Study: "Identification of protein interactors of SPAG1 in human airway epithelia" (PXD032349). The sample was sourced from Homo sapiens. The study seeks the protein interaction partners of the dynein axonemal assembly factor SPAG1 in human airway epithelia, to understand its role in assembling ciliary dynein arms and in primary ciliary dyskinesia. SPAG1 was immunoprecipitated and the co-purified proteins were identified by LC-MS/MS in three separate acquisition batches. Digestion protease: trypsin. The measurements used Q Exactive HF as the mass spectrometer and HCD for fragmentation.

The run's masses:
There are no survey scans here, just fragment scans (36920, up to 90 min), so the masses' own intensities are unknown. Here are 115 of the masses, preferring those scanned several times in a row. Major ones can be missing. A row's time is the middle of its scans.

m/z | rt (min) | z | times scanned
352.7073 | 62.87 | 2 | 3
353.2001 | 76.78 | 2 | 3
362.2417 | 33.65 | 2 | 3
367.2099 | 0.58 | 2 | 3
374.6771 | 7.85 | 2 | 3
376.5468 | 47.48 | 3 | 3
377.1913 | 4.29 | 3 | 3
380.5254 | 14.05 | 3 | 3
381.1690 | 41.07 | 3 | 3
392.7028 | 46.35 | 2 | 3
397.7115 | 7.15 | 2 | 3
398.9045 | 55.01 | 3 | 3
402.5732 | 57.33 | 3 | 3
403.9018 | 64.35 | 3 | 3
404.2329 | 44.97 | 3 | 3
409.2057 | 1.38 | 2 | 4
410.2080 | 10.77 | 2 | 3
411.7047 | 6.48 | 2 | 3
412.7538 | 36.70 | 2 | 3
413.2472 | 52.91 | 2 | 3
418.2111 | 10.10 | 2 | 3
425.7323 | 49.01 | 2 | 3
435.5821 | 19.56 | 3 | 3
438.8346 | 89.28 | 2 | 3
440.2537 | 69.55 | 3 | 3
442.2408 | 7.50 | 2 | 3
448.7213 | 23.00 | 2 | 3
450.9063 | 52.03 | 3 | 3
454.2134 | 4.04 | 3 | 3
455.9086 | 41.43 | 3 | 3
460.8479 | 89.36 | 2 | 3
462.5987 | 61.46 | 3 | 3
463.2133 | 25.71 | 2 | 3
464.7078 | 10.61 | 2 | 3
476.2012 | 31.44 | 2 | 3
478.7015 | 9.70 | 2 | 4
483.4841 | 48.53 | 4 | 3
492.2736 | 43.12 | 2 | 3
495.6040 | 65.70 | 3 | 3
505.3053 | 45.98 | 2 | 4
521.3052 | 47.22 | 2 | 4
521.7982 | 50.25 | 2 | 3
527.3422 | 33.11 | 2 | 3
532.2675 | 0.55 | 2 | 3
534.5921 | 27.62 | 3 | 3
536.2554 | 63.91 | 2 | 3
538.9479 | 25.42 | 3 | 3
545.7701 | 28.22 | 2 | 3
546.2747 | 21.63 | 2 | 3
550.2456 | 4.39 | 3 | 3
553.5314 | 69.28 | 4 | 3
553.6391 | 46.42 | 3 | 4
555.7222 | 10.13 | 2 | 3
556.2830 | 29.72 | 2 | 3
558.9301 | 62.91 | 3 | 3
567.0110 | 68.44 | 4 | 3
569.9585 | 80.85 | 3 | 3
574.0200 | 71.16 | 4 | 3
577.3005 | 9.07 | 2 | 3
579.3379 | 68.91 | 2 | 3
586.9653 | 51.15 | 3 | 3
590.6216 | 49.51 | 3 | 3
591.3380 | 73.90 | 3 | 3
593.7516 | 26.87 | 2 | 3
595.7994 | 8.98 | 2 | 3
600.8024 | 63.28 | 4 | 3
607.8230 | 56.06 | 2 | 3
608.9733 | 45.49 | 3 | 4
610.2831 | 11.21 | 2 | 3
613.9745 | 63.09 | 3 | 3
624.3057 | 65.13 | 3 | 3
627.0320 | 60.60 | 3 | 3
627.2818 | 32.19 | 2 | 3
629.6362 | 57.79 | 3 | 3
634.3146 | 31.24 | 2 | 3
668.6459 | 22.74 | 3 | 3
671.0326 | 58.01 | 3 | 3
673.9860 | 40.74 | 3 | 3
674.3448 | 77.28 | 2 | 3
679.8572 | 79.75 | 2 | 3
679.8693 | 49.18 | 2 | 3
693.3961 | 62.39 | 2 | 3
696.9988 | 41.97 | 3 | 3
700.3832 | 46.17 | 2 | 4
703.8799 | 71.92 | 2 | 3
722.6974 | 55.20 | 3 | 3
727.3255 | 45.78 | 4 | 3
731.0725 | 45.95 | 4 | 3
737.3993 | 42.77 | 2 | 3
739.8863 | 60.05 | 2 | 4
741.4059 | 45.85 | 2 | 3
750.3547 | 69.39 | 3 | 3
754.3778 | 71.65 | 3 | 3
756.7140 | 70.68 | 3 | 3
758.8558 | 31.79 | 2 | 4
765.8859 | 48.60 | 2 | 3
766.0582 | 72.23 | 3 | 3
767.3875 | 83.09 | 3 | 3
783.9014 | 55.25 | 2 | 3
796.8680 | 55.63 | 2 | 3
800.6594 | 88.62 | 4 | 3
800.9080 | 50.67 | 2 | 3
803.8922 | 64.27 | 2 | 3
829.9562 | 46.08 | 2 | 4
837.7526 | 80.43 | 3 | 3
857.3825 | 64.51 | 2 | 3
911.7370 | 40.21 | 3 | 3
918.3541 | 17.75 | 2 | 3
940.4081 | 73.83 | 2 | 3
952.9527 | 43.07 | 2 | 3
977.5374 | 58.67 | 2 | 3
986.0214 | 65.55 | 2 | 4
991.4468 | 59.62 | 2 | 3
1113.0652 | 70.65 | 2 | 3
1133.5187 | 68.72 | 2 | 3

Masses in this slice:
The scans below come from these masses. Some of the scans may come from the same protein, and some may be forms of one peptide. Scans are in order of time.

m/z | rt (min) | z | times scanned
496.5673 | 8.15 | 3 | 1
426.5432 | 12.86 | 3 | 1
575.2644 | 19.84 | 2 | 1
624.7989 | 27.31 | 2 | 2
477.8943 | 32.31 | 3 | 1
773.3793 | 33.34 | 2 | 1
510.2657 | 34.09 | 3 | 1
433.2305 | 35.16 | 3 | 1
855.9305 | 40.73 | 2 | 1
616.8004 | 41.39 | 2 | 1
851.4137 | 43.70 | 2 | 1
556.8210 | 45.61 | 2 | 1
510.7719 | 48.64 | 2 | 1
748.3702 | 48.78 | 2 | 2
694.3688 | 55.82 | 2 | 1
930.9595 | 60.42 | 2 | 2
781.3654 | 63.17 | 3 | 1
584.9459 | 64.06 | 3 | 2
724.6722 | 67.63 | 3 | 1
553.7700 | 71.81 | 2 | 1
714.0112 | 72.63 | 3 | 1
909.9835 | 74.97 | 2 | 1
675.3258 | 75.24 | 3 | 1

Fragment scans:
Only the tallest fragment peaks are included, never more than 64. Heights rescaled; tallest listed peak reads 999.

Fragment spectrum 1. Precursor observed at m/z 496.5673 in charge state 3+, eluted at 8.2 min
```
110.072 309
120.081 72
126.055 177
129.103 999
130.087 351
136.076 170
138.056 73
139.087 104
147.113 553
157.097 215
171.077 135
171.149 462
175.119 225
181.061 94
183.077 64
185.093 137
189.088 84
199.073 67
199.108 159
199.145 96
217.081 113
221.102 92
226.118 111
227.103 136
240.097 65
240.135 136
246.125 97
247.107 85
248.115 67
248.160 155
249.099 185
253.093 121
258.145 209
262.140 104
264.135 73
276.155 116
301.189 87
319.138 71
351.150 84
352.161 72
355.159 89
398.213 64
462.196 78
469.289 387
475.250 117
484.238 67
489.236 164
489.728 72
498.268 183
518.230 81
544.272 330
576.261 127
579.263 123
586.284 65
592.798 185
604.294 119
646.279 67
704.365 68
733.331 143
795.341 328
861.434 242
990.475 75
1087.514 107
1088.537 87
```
Proposed peptide: ESSPPEKEEAQEK (99%)
Protein: DnaJ homolog subfamily C member 16 (DNAJC16, Q9Y2G8)
Peak labels:
* 129.10 = y_1-H2O
* 147.11 = y_1
* 130.09 = y_1-NH3
* 544.27 = y_9^2
* 861.43 = y_7
* 258.15 = y_2-H2O
* 592.80 = y_10^2
* 733.33 = y_6
* 604.29 = y_5
* 475.25 = y_4
* 276.16 = y_2
* 217.08 = b_2
* 1087.51 = y_9
* 189.09 = a_2
* 990.48 = y_8
* 199.07 = b_2-H2O
* 484.24 = PEKE internal
* 586.28 = y_5-H2O

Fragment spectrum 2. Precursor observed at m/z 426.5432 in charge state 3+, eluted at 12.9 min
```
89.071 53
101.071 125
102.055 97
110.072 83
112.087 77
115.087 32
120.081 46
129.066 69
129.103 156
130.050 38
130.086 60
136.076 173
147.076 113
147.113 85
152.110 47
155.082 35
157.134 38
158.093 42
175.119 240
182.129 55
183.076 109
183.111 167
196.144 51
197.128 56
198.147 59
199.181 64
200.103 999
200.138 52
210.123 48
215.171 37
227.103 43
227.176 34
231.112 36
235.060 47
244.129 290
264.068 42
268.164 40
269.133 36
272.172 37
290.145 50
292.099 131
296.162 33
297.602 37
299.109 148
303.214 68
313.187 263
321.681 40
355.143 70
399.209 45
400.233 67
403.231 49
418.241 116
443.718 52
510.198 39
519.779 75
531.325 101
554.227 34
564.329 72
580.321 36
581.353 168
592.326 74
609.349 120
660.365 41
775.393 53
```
Proposed peptide: QVM[+15.9949]QDELDRK (99%)
Protein: Unconventional myosin-Va (MYO5A, Q9Y4I1)
Peak labels:
* 129.10 = y_1-H2O
* 101.07 = a_1
* 418.24 = y_3
* 531.33 = y_4
* 102.06 = imm(E)
* 147.11 = y_1
* 112.09 = imm(R-NH3)
* 303.21 = y_2
* 400.23 = y_3-H2O
* 130.09 = y_1-NH3
* 775.39 = y_6
* 200.14 = a_2
* 443.72 = y_7-NH3^2
* 210.12 = b_2-H2O
* 152.11 = y_2^2
* 660.37 = y_5
* 321.68 = y_5-H2O^2

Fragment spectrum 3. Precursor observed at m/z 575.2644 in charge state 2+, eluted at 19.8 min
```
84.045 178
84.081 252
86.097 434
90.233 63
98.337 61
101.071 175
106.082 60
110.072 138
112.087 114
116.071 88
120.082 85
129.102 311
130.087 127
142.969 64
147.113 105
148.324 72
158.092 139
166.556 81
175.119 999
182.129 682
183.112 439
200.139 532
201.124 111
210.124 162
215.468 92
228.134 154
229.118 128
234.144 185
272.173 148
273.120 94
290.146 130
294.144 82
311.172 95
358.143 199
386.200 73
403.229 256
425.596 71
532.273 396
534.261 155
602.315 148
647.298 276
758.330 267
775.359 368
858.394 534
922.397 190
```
Relative to scan 2, this peptide measures about 128.09 Da lighter. Shifted by that mass: scan 2's y_2 to 175.12 (y_1 here), y_3 to 290.15 (y_2 here), y_4 to 403.23 (y_3 here), y_5 to 532.27 (y_4 here), y_6 to 647.30 (y_5 here).
Proposed peptide: QVM[+15.9949]QDELDR (99%)
Protein: Unconventional myosin-Va (MYO5A, Q9Y4I1)
Peak labels:
* 175.12 = y_1
* 858.39 = y_7-CH4SO
* 200.14 = a_2
* 86.10 = imm(L/I)
* 532.27 = y_4
* 775.36 = y_6
* 647.30 = y_5
* 758.33 = y_6-NH3
* 403.23 = y_3
* 358.14 = b_3-NH3
* 922.40 = y_7
* 84.05 = imm(E-H2O)
* 101.07 = a_1
* 210.12 = b_2-H2O
* 228.13 = b_2
* 158.09 = y_1-NH3
* 290.15 = y_2
* 229.12 = LD internal
* 112.09 = imm(R-NH3)
* 201.12 = LD-CO internal
* 311.17 = b_3-CH4SO
* 273.12 = y_2-NH3
* 386.20 = y_3-NH3

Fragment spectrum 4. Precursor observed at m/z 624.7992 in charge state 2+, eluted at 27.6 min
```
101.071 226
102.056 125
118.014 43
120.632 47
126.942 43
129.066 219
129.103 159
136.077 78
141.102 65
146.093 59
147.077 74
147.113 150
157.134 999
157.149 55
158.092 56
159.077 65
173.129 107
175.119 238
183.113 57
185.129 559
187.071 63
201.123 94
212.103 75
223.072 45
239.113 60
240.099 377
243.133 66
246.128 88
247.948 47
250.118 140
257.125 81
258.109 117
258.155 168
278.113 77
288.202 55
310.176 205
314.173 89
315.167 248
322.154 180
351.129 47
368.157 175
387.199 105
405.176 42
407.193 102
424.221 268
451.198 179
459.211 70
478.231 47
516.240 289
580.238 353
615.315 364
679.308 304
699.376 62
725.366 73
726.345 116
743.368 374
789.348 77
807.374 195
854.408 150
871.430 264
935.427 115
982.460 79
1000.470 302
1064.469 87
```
Proposed peptide: ALEQQVEEM[+15.9949]R (99%)
Protein: Myosin-10 (MYH10, P35580)
Peak labels:
* 157.13 = a_2
* 185.13 = b_2
* 743.37 = y_6-CH4SO
* 615.32 = y_5-CH4SO
* 580.24 = y_4
* 679.31 = y_5
* 1000.47 = y_8-CH4SO
* 516.24 = y_4-CH4SO
* 424.22 = b_4-H2O
* 871.43 = y_7-CH4SO
* 175.12 = y_1
* 101.07 = imm(Q)
* 807.37 = y_6
* 322.15 = y_2
* 451.20 = y_3
* 258.16 = y_2-CH4SO
* 102.06 = imm(E)
* 935.43 = y_7
* 387.20 = y_3-CH4SO
* 314.17 = b_3
* 1064.47 = y_8
* 459.21 = y_7-H2O^2
* 158.09 = y_1-NH3

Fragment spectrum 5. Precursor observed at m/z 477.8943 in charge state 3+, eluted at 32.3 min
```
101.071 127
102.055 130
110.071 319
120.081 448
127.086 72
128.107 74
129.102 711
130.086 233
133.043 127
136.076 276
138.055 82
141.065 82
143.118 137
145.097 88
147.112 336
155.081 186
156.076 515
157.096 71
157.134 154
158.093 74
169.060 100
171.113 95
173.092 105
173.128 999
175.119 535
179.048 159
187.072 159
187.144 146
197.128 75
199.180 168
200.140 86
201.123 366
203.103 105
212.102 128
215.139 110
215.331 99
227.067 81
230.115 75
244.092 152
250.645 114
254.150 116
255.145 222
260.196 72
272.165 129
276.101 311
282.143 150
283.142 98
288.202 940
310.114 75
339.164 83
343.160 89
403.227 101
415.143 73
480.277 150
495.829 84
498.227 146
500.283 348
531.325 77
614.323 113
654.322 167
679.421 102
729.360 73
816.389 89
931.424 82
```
Proposed peptide: SLATQDSDNPDLR (99%)
Protein: AP-2 complex subunit beta (AP2B1, P63010) (or a close relative)
Peak labels:
* 173.13 = a_2
* 288.20 = y_2
* 175.12 = y_1
* 201.12 = b_2
* 500.28 = y_4
* 272.17 = b_3
* 101.07 = imm(Q)
* 254.15 = b_3-H2O
* 250.65 = y_4^2
* 614.32 = y_5
* 403.23 = y_3
* 816.39 = y_7
* 931.42 = y_8
* 158.09 = y_1-NH3
* 729.36 = y_6

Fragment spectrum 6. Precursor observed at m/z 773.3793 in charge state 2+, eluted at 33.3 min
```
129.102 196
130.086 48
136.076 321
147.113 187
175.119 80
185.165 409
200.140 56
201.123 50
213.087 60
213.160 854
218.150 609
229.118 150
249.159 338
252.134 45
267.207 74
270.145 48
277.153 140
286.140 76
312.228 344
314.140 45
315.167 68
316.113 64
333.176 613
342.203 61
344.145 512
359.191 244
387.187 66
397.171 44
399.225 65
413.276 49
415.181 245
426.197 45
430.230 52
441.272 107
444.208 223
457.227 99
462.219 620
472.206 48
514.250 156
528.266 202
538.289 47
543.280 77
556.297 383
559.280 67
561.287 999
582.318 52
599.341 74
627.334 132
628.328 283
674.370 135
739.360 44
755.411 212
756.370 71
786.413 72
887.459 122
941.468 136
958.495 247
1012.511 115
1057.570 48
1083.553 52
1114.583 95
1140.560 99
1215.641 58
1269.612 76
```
Proposed peptide: YLEGAAGQQPTAPDK (99%)
Protein: Sodium-dependent phosphate transport protein 2B (SLC34A2, O95436)
Peak labels:
* 249.16 = a_2
* 136.08 = imm(Y)
* 628.33 = y_6
* 359.19 = y_3
* 129.10 = y_1-H2O
* 147.11 = y_1
* 514.25 = y_5-NH3
* 277.15 = b_2
* 941.47 = y_9
* 1012.51 = y_10
* 1140.56 = y_12
* 1269.61 = y_13
* 430.23 = y_4
* 1083.55 = y_11
* 270.15 = PTA internal
* 130.09 = y_1-NH3
* 252.13 = PTA-H2O internal
* 739.36 = y_7-NH3

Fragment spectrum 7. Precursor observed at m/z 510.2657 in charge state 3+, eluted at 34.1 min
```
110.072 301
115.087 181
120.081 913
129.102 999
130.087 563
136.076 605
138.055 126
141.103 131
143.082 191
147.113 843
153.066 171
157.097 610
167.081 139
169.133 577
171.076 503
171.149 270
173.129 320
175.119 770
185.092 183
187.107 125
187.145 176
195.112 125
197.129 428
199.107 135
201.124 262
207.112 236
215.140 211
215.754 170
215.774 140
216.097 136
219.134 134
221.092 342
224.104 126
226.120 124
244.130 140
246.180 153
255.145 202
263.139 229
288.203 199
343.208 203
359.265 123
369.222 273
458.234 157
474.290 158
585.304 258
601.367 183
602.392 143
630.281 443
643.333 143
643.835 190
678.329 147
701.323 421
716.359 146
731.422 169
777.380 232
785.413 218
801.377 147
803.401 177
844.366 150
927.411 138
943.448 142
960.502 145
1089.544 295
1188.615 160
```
Proposed peptide: VGSPVEDNEKDLVK (99%)
Protein: 26S proteasome non-ATPase regulatory subunit 4 (PSMD4, P55036)
Peak labels:
* 129.10 = a_2
* 147.11 = y_1
* 157.10 = b_2
* 130.09 = y_1-NH3
* 1089.54 = y_9
* 643.84 = y_11^2 13C
* 731.42 = y_6
* 1188.62 = y_10
* 474.29 = y_4
* 458.23 = y_12^3
* 246.18 = y_2
* 678.33 = y_12-NH3^2
* 960.50 = y_8
* 602.39 = y_5
* 643.33 = y_11^2
* 244.13 = b_3
* 927.41 = b_9
* 226.12 = b_3-H2O
* 359.27 = y_3

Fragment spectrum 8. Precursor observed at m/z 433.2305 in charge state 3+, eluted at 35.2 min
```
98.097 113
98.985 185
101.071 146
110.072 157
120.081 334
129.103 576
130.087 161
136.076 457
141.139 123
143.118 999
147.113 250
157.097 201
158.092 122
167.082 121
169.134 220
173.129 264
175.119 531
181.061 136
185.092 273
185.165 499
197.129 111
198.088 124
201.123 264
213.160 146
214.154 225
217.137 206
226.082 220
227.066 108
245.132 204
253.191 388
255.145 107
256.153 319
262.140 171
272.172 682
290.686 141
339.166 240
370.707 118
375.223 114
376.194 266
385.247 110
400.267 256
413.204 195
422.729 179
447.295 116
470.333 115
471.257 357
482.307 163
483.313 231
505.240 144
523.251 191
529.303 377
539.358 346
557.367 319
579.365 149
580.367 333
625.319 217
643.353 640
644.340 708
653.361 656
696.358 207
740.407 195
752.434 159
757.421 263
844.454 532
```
Proposed peptide: QDLPSLDEKPR (99%)
Protein: Heat shock protein 105 kDa (HSPH1, Q92598)
Peak labels:
* 644.34 = y_5
* 272.17 = y_2
* 844.45 = y_7
* 175.12 = y_1
* 471.26 = y_8^2
* 256.15 = y_4-H2O^2
* 757.42 = y_6
* 400.27 = y_3
* 339.17 = b_3-H2O
* 226.08 = b_2-H2O
* 413.20 = DLPS internal
* 523.25 = b_5-H2O
* 422.73 = y_7^2
* 101.07 = a_1
* 158.09 = y_1-NH3
* 227.07 = b_2-NH3
* 255.15 = y_2-NH3

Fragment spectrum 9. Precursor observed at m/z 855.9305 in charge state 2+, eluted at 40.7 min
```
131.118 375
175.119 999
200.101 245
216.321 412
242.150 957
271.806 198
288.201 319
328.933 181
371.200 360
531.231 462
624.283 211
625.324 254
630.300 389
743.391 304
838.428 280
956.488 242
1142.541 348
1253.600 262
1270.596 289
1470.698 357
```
Proposed peptide: LQAQQDAVNIVC[+57.0215]HSK (99%)
Protein: 26S proteasome non-ATPase regulatory subunit 4 (PSMD4, P55036)
Peak labels:
* 242.15 = b_2
* 531.23 = y_4
* 630.30 = y_5
* 371.20 = y_3
* 1142.54 = y_10
* 743.39 = y_6
* 1270.60 = y_11
* 1253.60 = y_11-NH3
* 200.10 = QA internal
* 956.49 = y_8

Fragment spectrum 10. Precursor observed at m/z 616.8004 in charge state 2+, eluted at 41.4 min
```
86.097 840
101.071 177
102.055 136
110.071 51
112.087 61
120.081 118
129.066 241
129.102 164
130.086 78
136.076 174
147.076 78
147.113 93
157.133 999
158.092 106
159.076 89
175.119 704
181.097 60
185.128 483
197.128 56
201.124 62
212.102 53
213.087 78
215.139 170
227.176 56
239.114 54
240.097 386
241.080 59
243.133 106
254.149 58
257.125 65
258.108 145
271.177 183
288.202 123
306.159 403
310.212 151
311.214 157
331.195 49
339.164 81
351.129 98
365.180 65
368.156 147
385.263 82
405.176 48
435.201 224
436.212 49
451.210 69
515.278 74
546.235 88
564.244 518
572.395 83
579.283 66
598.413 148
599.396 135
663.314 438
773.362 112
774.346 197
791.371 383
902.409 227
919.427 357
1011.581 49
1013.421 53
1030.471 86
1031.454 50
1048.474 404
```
Against scan 4, this peptide measures about 16.00 Da lighter. Recurring here: scan 4's b_2 and y_1. Shifted by that mass: scan 4's y_2 to 306.16, y_3 to 435.20, y_4 to 564.24, y_5 to 663.31, y_6 to 791.37.
Proposed peptide: ALEQQVEEMR (99%)
Protein: Myosin-10 (MYH10, P35580)
Peak labels:
* 157.13 = a_2
* 86.10 = imm(L/I)
* 175.12 = y_1
* 564.24 = y_4
* 185.13 = b_2
* 663.31 = y_5
* 1048.47 = y_8
* 306.16 = y_2
* 240.10 = EQ-H2O internal
* 791.37 = y_6
* 919.43 = y_7
* 902.41 = y_7-NH3
* 435.20 = y_3
* 774.35 = y_6-NH3
* 101.07 = imm(Q)
* 215.14 = LE-CO internal
* 258.11 = EQ internal
* 102.06 = imm(E)
* 773.36 = y_6-H2O
* 243.13 = LE internal
* 158.09 = y_1-NH3
* 546.24 = y_4-H2O
* 1030.47 = y_8-H2O
* 451.21 = y_7-H2O^2
* 257.13 = QQ internal
* 112.09 = imm(R-NH3)
* 1031.45 = y_8-NH3

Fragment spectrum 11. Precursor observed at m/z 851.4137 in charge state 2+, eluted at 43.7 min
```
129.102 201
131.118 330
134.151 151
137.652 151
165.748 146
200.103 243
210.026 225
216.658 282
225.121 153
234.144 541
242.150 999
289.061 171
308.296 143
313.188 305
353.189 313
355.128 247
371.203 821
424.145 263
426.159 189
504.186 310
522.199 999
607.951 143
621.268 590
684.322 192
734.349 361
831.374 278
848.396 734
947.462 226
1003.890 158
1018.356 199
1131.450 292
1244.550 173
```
Compared with scan 9, the neutral mass is about 9.03 Da lighter. The peaks in common include that scan's b_2 and y_3. Moved by the same mass: that scan's y_4 to 522.20, y_5 to 621.27, y_6 to 734.35, y_8 to 947.46.
Proposed peptide: LQAQQDAVNIVC[+47.9847]HSK (90%)
Protein: 26S proteasome non-ATPase regulatory subunit 4 (PSMD4, P55036)
Peak labels:
* 522.20 = y_4
* 242.15 = b_2
* 371.20 = y_3
* 848.40 = y_7
* 621.27 = y_5
* 234.14 = y_2
* 734.35 = y_6
* 353.19 = y_3-H2O
* 504.19 = y_4-H2O
* 313.19 = b_3
* 831.37 = y_7-NH3
* 200.10 = QA internal
* 947.46 = y_8
* 129.10 = y_1-H2O
* 684.32 = b_6
* 1244.55 = y_11-NH3
* 289.06 = C[+47.9847]H internal
* 225.12 = b_2-NH3

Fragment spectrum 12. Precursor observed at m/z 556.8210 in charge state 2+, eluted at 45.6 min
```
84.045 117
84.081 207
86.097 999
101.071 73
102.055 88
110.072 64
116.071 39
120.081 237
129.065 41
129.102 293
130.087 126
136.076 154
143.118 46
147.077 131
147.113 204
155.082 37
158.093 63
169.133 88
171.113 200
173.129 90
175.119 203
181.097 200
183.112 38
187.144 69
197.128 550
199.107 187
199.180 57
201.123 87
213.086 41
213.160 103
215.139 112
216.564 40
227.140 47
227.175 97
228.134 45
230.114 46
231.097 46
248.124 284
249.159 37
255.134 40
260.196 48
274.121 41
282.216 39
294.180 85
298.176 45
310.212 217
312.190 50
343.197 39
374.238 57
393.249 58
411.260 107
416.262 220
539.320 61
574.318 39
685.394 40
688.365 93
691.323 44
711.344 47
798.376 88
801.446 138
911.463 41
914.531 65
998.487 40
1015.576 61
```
Proposed peptide: PTIINAENLK (99%)
Protein: Protein PRRC2B (PRRC2B, Q5JSZ5)
Peak labels:
* 86.10 = imm(L/I)
* 129.10 = y_1-H2O
* 84.08 = imm(K-NH3)
* 147.11 = y_1
* 181.10 = b_2-H2O
* 171.11 = a_2
* 199.11 = b_2
* 801.45 = y_7
* 130.09 = y_1-NH3
* 84.05 = imm(E-H2O)
* 688.37 = y_6
* 102.06 = imm(E)
* 294.18 = b_3-H2O
* 914.53 = y_8
* 1015.58 = y_9
* 539.32 = b_5
* 374.24 = y_3
* 312.19 = b_3
* 260.20 = y_2
* 574.32 = y_5

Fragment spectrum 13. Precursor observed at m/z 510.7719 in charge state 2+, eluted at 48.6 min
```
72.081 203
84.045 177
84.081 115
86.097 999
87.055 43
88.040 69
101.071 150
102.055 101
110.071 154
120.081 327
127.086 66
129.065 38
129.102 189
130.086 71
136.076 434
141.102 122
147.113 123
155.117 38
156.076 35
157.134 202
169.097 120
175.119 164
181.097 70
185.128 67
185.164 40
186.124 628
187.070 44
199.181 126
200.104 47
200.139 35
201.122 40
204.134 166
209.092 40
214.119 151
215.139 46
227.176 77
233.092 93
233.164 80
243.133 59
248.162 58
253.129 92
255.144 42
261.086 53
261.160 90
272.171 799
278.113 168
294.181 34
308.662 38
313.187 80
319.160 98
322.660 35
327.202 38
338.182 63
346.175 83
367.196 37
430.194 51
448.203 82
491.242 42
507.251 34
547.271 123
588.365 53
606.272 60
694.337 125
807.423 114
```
Proposed peptide: NVLFVEDGK (99%)
Protein: AP-2 complex subunit beta (AP2B1, P63010)
Peak labels:
* 86.10 = imm(L/I)
* 186.12 = a_2
* 120.08 = imm(F)
* 72.08 = imm(V)
* 129.10 = y_1-H2O
* 84.05 = imm(E-H2O)
* 204.13 = y_2
* 214.12 = b_2
* 694.34 = y_6
* 147.11 = y_1
* 547.27 = y_5
* 84.08 = imm(K-NH3)
* 807.42 = y_7
* 102.06 = imm(E)
* 319.16 = y_3
* 261.16 = LF internal
* 448.20 = y_4
* 233.16 = LF-CO internal
* 130.09 = y_1-NH3
* 88.04 = imm(D)
* 430.19 = y_4-H2O
* 87.06 = a_1
* 327.20 = b_3

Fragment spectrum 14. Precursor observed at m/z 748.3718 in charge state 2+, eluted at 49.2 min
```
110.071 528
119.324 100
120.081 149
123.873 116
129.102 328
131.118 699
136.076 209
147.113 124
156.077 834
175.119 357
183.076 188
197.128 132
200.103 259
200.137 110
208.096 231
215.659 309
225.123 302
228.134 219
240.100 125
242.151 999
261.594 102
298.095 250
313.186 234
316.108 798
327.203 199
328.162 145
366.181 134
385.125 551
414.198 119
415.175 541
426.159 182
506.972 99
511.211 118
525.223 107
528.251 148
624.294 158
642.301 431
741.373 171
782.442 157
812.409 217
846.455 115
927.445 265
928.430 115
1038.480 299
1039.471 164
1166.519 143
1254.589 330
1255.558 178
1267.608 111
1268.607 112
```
Relative to scan 9, the neutral mass is about 215.12 Da lighter. The peaks in common include scan 9's b_2. Moved by the same mass: that scan's y_3 to 156.08 (y_1 here), y_4 to 316.11 (y_2 here), y_5 to 415.18 (y_3 here), y_8 to 741.37 (y_6 here), y_10 to 927.45 (y_8 here).
Proposed peptide: LQAQQDAVNIVC[+57.0215]H (99%)
Protein: 26S proteasome non-ATPase regulatory subunit 4 (PSMD4, P55036)
Peak labels:
* 242.15 = b_2
* 156.08 = y_1
* 316.11 = y_2
* 415.18 = y_3
* 110.07 = imm(H)
* 642.30 = y_5
* 1254.59 = y_11
* 225.12 = b_2-NH3
* 1038.48 = y_9-NH3
* 927.45 = y_8
* 200.10 = QA internal
* 298.10 = y_2-H2O
* 313.19 = b_3
* 228.13 = NI internal
* 812.41 = y_7
* 327.20 = VNI internal
* 741.37 = y_6
* 328.16 = QAQ internal
* 1166.52 = y_10-NH3
* 414.20 = QDAV internal

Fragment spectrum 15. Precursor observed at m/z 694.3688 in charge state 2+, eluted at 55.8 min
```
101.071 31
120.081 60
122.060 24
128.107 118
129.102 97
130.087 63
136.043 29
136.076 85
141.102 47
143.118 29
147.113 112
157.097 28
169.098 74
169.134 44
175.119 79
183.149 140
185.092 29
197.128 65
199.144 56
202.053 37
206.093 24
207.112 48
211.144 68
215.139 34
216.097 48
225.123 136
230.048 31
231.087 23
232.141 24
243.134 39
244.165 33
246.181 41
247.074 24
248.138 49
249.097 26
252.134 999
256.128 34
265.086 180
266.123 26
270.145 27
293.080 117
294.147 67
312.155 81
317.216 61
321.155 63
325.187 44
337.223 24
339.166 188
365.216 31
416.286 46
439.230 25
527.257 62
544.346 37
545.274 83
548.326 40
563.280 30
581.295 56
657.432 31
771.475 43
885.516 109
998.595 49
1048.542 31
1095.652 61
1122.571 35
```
Proposed peptide: M[+31.9898]EPLNNLQVAVK (85%); else something else (15%)
Protein: AP-2 complex subunit beta (AP2B1, P63010) (or a close relative)
Peak labels:
* 265.09 = a_2
* 293.08 = b_2
* 147.11 = y_1
* 885.52 = y_8
* 129.10 = y_1-H2O
* 130.09 = y_1-NH3
* 1095.65 = y_10
* 317.22 = y_3
* 998.60 = y_9
* 416.29 = y_4
* 325.19 = PLN internal
* 771.48 = y_7
* 246.18 = y_2
* 548.33 = y_10^2
* 544.35 = y_5
* 101.07 = imm(Q)
* 657.43 = y_6
* 136.04 = a_1
* 439.23 = PLNN internal

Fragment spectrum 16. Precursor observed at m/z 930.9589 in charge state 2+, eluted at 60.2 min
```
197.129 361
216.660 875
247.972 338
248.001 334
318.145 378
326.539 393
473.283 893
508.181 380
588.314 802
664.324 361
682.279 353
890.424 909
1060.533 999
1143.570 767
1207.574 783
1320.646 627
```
Proposed peptide: TENPVIM[+15.9949]GLSSQN[+0.9840]GQLR (90%)
Protein: Probable ATP-dependent RNA helicase DDX6 (DDX6, P26196)
Peak labels:
* 1060.53 = y_10
* 890.42 = y_8
* 473.28 = y_4
* 588.31 = y_5
* 1207.57 = y_11
* 1143.57 = y_11-CH4SO
* 1320.65 = y_12
* 318.15 = IM[+15.9949]G internal
* 197.13 = PV internal

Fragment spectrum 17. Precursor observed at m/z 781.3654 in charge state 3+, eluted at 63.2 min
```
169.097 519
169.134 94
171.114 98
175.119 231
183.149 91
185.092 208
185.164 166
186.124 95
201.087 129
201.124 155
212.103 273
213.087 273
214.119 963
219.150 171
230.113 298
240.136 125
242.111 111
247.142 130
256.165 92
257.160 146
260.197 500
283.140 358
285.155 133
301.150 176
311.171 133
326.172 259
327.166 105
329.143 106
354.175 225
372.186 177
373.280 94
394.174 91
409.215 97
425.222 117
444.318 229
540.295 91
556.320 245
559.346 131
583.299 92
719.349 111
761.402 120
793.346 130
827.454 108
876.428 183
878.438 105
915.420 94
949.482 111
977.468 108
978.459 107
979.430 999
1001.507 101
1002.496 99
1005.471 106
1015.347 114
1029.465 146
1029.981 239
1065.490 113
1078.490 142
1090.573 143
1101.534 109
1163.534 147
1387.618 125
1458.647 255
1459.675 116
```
Proposed peptide: AAAASAAEAGIATTGTEDSDDALLK + a sodium ion in place of a proton (+21.982 Da) (site open) (90%)
Protein: 26S proteasome non-ATPase regulatory subunit 4 (PSMD4, P55036) (or a close relative)
Peak labels:
* 214.12 = b_3
* 260.20 = y_2
* 230.11 = AAS internal
* 212.10 = AAS-H2O internal
* 444.32 = y_4
* 354.18 = b_5-H2O
* 876.43 = y_8
* 372.19 = b_5
* 301.15 = AAAS internal
* 1163.53 = y_11
* 1029.47 = y_21^2
* 257.16 = a_4
* 285.16 = b_4
* 559.35 = y_5
* 793.35 = b_10
* 761.40 = y_7
* 977.47 = b_12
* 1005.47 = y_9
* 186.12 = a_3
* 373.28 = y_3

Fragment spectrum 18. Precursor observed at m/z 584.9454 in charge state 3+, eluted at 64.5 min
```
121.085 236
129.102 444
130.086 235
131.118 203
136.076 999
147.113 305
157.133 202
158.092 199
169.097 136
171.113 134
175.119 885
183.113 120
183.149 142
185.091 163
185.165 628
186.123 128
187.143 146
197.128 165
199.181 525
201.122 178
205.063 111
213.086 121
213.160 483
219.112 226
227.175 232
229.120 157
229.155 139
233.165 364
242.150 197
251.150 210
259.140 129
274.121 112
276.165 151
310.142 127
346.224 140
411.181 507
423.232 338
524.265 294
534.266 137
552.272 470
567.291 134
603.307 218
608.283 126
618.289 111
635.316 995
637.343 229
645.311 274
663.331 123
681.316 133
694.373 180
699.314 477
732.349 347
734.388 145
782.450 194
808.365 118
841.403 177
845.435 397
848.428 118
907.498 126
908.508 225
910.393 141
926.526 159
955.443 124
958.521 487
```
Proposed peptide: LC[+57.0215]HLLGM[+15.9949]NVM[+15.9949]EFTR (99%)
Protein: Myosin-10 (MYH10, P35580)
Peak labels:
* 635.32 = y_5-CH4SO
* 175.12 = y_1
* 411.18 = b_3
* 699.31 = y_5
* 552.27 = y_4
* 423.23 = y_3
* 524.27 = b_4
* 637.34 = b_5
* 158.09 = y_1-NH3
* 694.37 = b_6
* 841.40 = b_7
* 276.17 = y_2
* 534.27 = y_4-H2O
* 259.14 = y_2-NH3
* 955.44 = b_8
* 848.43 = y_7-CH4SO
* 274.12 = b_2
Probably mixed in: LVILEGELER (2+), giving b_2 213.16, y_5 603.31, y_6 732.35, y_7 845.44, y_8 958.52

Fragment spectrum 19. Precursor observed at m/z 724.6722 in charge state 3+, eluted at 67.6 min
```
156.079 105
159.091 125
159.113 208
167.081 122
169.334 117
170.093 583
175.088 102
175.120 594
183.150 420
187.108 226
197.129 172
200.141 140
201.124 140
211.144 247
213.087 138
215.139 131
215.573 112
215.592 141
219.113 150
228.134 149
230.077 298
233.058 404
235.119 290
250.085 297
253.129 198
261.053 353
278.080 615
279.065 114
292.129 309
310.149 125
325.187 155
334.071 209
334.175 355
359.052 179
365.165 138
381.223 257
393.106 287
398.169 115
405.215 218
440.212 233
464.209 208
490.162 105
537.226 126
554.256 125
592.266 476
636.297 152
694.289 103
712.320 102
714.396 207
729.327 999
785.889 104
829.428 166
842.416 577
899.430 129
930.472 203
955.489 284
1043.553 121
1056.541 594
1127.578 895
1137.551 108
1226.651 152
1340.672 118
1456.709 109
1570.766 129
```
Proposed peptide: NM[+31.9898]DPLNDNVATLLHQSSDR (90%)
Protein: Myosin-10 (MYH10, P35580)
Peak labels:
* 729.33 = y_6
* 1127.58 = y_10
* 278.08 = b_2
* 1056.54 = y_9
* 175.12 = y_1
* 842.42 = y_7
* 592.27 = y_5
* 183.15 = PL-CO internal
* 261.05 = b_2-NH3
* 230.08 = ND internal
* 250.09 = a_2
* 393.11 = b_3
* 955.49 = y_8
* 211.14 = PL internal
* 440.21 = DPLN internal
* 464.21 = y_4
* 197.13 = TL-H2O internal
* 325.19 = PLN internal
* 1226.65 = y_11
* 228.13 = LN internal
* 200.14 = LN-CO internal
* 213.09 = DP internal
* 365.17 = y_6^2
* 215.14 = TL internal
* 554.26 = PLNDN internal
* 1340.67 = y_12
* 279.07 = M[+31.9898]D internal
* 490.16 = b_4

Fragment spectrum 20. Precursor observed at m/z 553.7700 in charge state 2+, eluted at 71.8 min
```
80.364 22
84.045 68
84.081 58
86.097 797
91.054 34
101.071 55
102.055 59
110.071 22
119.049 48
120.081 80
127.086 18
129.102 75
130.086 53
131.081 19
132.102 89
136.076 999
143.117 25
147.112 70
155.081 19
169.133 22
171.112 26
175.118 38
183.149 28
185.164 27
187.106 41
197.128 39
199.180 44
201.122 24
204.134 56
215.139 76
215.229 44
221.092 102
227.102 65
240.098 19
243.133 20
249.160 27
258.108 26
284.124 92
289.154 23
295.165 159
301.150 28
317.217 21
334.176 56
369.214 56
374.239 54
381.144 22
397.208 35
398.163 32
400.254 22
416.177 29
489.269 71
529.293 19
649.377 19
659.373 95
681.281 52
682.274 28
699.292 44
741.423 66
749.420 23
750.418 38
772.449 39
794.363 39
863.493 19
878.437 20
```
Proposed peptide: QEGTPEGLYL (98%)
Protein: 26S proteasome regulatory subunit 4 (PSMC1, P62191)
Peak labels:
* 136.08 = imm(Y)
* 86.10 = imm(L/I)
* 295.17 = y_2
* 284.12 = PEG internal
* 132.10 = y_1
* 84.05 = imm(E-H2O)
* 227.10 = PE internal
* 102.06 = imm(E)
* 334.18 = GLY internal
* 101.07 = a_1
* 681.28 = b_7-H2O
* 699.29 = b_7
* 794.36 = b_8-H2O
* 397.21 = PEGL internal
* 398.16 = b_4-H2O
* 416.18 = b_4
* 258.11 = b_2
* 171.11 = GL internal
* 143.12 = GL-CO internal
* 240.10 = b_2-H2O

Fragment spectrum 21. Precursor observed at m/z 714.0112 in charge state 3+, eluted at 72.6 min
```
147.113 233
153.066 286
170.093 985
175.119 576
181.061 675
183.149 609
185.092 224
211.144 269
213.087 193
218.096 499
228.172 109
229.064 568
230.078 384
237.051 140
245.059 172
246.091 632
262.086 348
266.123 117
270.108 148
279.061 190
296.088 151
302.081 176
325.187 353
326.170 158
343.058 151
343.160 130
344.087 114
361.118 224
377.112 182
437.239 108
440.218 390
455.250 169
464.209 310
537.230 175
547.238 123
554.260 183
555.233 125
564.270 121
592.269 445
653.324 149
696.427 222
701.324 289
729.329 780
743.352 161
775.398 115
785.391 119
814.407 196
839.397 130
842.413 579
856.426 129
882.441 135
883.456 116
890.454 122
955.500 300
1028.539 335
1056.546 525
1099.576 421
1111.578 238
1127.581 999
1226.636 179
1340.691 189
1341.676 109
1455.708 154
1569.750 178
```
Compared with scan 19, this peptide measures about 31.98 Da lighter. Shared peaks include that scan's y_4, y_5, y_6, y_7, y_8, y_9, y_10 and y_12. Moved by the same mass: that scan's b_2 to 246.09, b_3 to 361.12.
Proposed peptide: NMDPLNDNVATLLHQSSDR (99%)
Protein: Myosin-10 (MYH10, P35580)
Peak labels:
* 1127.58 = y_10
* 729.33 = y_6
* 246.09 = b_2
* 183.15 = PL-CO internal
* 842.41 = y_7
* 175.12 = y_1
* 229.06 = b_2-NH3
* 1056.55 = y_9
* 218.10 = a_2
* 592.27 = y_5
* 230.08 = ND internal
* 325.19 = PLN internal
* 464.21 = y_4
* 955.50 = y_8
* 211.14 = PL internal
* 361.12 = b_3
* 185.09 = DP-CO internal
* 213.09 = DP internal
* 1340.69 = y_12
* 554.26 = PLNDN internal
* 1569.75 = y_14
* 326.17 = DPL internal
* 1455.71 = y_13
* 653.32 = PLNDNV internal
* 343.16 = LND internal
* 890.45 = y_16^2
* 785.39 = y_14^2
* 266.12 = HQ internal
* 344.09 = b_3-NH3

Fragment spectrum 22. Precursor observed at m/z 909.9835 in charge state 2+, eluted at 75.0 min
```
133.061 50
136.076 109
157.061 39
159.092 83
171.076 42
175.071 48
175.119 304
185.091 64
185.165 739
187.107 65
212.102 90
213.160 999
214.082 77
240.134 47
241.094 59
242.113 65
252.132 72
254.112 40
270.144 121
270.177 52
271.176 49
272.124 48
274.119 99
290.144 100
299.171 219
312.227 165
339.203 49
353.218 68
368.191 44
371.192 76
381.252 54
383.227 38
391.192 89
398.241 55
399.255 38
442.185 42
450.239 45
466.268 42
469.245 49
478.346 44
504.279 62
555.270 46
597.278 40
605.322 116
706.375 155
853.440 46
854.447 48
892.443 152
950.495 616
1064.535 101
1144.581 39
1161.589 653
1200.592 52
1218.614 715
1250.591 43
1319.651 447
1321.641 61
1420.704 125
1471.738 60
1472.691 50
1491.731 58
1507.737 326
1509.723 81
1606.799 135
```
Proposed peptide: VIVSTTGPNPFTTLTDR (99%)
Protein: Alpha-adducin (ADD1, P35611)
Peak labels:
* 213.16 = b_2
* 185.17 = a_2
* 1218.61 = y_11
* 1161.59 = y_10
* 950.50 = y_8
* 1319.65 = y_12
* 1507.74 = y_14
* 175.12 = y_1
* 312.23 = b_3
* 706.38 = y_6
* 1606.80 = y_15
* 1420.70 = y_13
* 605.32 = y_5
* 1064.54 = y_9
* 290.14 = y_2
* 212.10 = PN internal
* 391.19 = y_3
* 187.11 = VS internal
* 504.28 = y_4
* 381.25 = b_4-H2O
* 1200.59 = y_11-H2O
* 854.45 = y_7 13C
* 853.44 = y_7
* 1144.58 = y_10-NH3
* 399.26 = b_4

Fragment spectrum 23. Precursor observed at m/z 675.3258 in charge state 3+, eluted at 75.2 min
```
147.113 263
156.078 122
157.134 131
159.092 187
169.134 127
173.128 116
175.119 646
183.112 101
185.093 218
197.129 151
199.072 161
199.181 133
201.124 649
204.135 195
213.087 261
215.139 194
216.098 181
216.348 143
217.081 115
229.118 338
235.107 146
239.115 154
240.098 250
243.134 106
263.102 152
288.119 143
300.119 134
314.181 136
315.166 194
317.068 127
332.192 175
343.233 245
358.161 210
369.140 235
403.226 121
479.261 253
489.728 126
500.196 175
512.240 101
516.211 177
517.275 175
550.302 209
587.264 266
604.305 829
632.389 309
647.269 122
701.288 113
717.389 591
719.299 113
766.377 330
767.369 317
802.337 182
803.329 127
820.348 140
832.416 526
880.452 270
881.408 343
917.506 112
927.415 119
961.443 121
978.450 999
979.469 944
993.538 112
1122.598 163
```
Proposed peptide: QQEFADTLLPDSEAFQGK (99%)
Protein: DnaJ homolog subfamily C member 16 (DNAJC16, Q9Y2G8)
Peak labels:
* 978.45 = y_9
* 881.41 = y_8
* 766.38 = y_7
* 147.11 = y_1
* 479.26 = y_4
* 240.10 = b_2-NH3
* 369.14 = b_3-NH3
* 550.30 = y_5
* 204.14 = y_2
* 315.17 = y_3-NH3
* 802.34 = b_7-H2O
* 516.21 = b_4-NH3
* 500.20 = PDSEA internal
* 332.19 = y_3
* 239.12 = b_2-H2O
* 288.12 = ADT internal
* 820.35 = b_7
* 314.18 = y_3-H2O
* 300.12 = PDS internal
* 803.33 = b_7-NH3
* 489.73 = y_9^2
* 647.27 = PDSEAF internal
* 961.44 = y_9-NH3
* 701.29 = b_6-H2O
* 719.30 = b_6

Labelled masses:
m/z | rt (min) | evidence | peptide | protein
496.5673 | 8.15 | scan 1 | ESSPPEKEEAQEK | DNAJC16
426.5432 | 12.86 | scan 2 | QVM[+15.9949]QDELDRK | MYO5A
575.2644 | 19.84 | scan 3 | QVM[+15.9949]QDELDR | MYO5A
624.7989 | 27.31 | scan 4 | ALEQQVEEM[+15.9949]R | MYH10
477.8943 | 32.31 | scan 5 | SLATQDSDNPDLR | AP2B1 (or a close relative)
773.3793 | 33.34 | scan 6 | YLEGAAGQQPTAPDK | SLC34A2
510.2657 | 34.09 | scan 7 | VGSPVEDNEKDLVK | PSMD4
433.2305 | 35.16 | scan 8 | QDLPSLDEKPR | HSPH1
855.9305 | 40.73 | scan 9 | LQAQQDAVNIVC[+57.0215]HSK | PSMD4
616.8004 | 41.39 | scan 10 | ALEQQVEEMR | MYH10
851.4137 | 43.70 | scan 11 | LQAQQDAVNIVC[+47.9847]HSK | PSMD4
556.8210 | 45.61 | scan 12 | PTIINAENLK | PRRC2B
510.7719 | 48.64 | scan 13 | NVLFVEDGK | AP2B1
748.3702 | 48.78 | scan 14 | LQAQQDAVNIVC[+57.0215]H | PSMD4
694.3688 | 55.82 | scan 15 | M[+31.9898]EPLNNLQVAVK | AP2B1 (or a close relative)
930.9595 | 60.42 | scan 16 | TENPVIM[+15.9949]GLSSQN[+0.9840]GQLR | DDX6
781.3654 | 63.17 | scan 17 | AAAASAAEAGIATTGTEDSDDALLK with a sodium ion in place of a proton (+21.982 Da) (unlocalised) | PSMD4 (or a close relative)
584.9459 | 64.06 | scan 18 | LC[+57.0215]HLLGM[+15.9949]NVM[+15.9949]EFTR | MYH10
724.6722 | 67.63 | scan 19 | NM[+31.9898]DPLNDNVATLLHQSSDR | MYH10
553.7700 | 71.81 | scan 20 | QEGTPEGLYL | PSMC1
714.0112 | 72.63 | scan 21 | NMDPLNDNVATLLHQSSDR | MYH10
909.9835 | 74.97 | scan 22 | VIVSTTGPNPFTTLTDR | ADD1
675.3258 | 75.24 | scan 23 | QQEFADTLLPDSEAFQGK | DNAJC16

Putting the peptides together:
- Scans 1 and 23: 2 peptides of DnaJ homolog subfamily C member 16 (DNAJC16, Q9Y2G8). These scans cover residues 427-444 and 567-579 of its 782 residues.
- Scans 2 and 3: 2 peptides of Unconventional myosin-Va (MYO5A, Q9Y4I1). These scans cover residues 1170-1179 of its 1855 residues.
- Scans 4, 10, 18, 19 and 21: 3 peptides of Myosin-10 (MYH10, P35580). These scans cover residues 381-394, 595-613 and 1536-1545 of its 1976 residues.
- Scans 5, 13 and 15: 3 peptides of AP-2 complex subunit beta (AP2B1, P63010). These scans cover residues 508-520, 797-808 and 823-831 of its 937 residues. 2 of the peptides could also come from a close relative.
- Scans 7, 9, 11, 14 and 17: 4 peptides of 26S proteasome non-ATPase regulatory subunit 4 (PSMD4, P55036). These scans cover residues 26-40, 113-126 and 238-262 of its 377 residues. 1 of the peptides could also come from a close relative.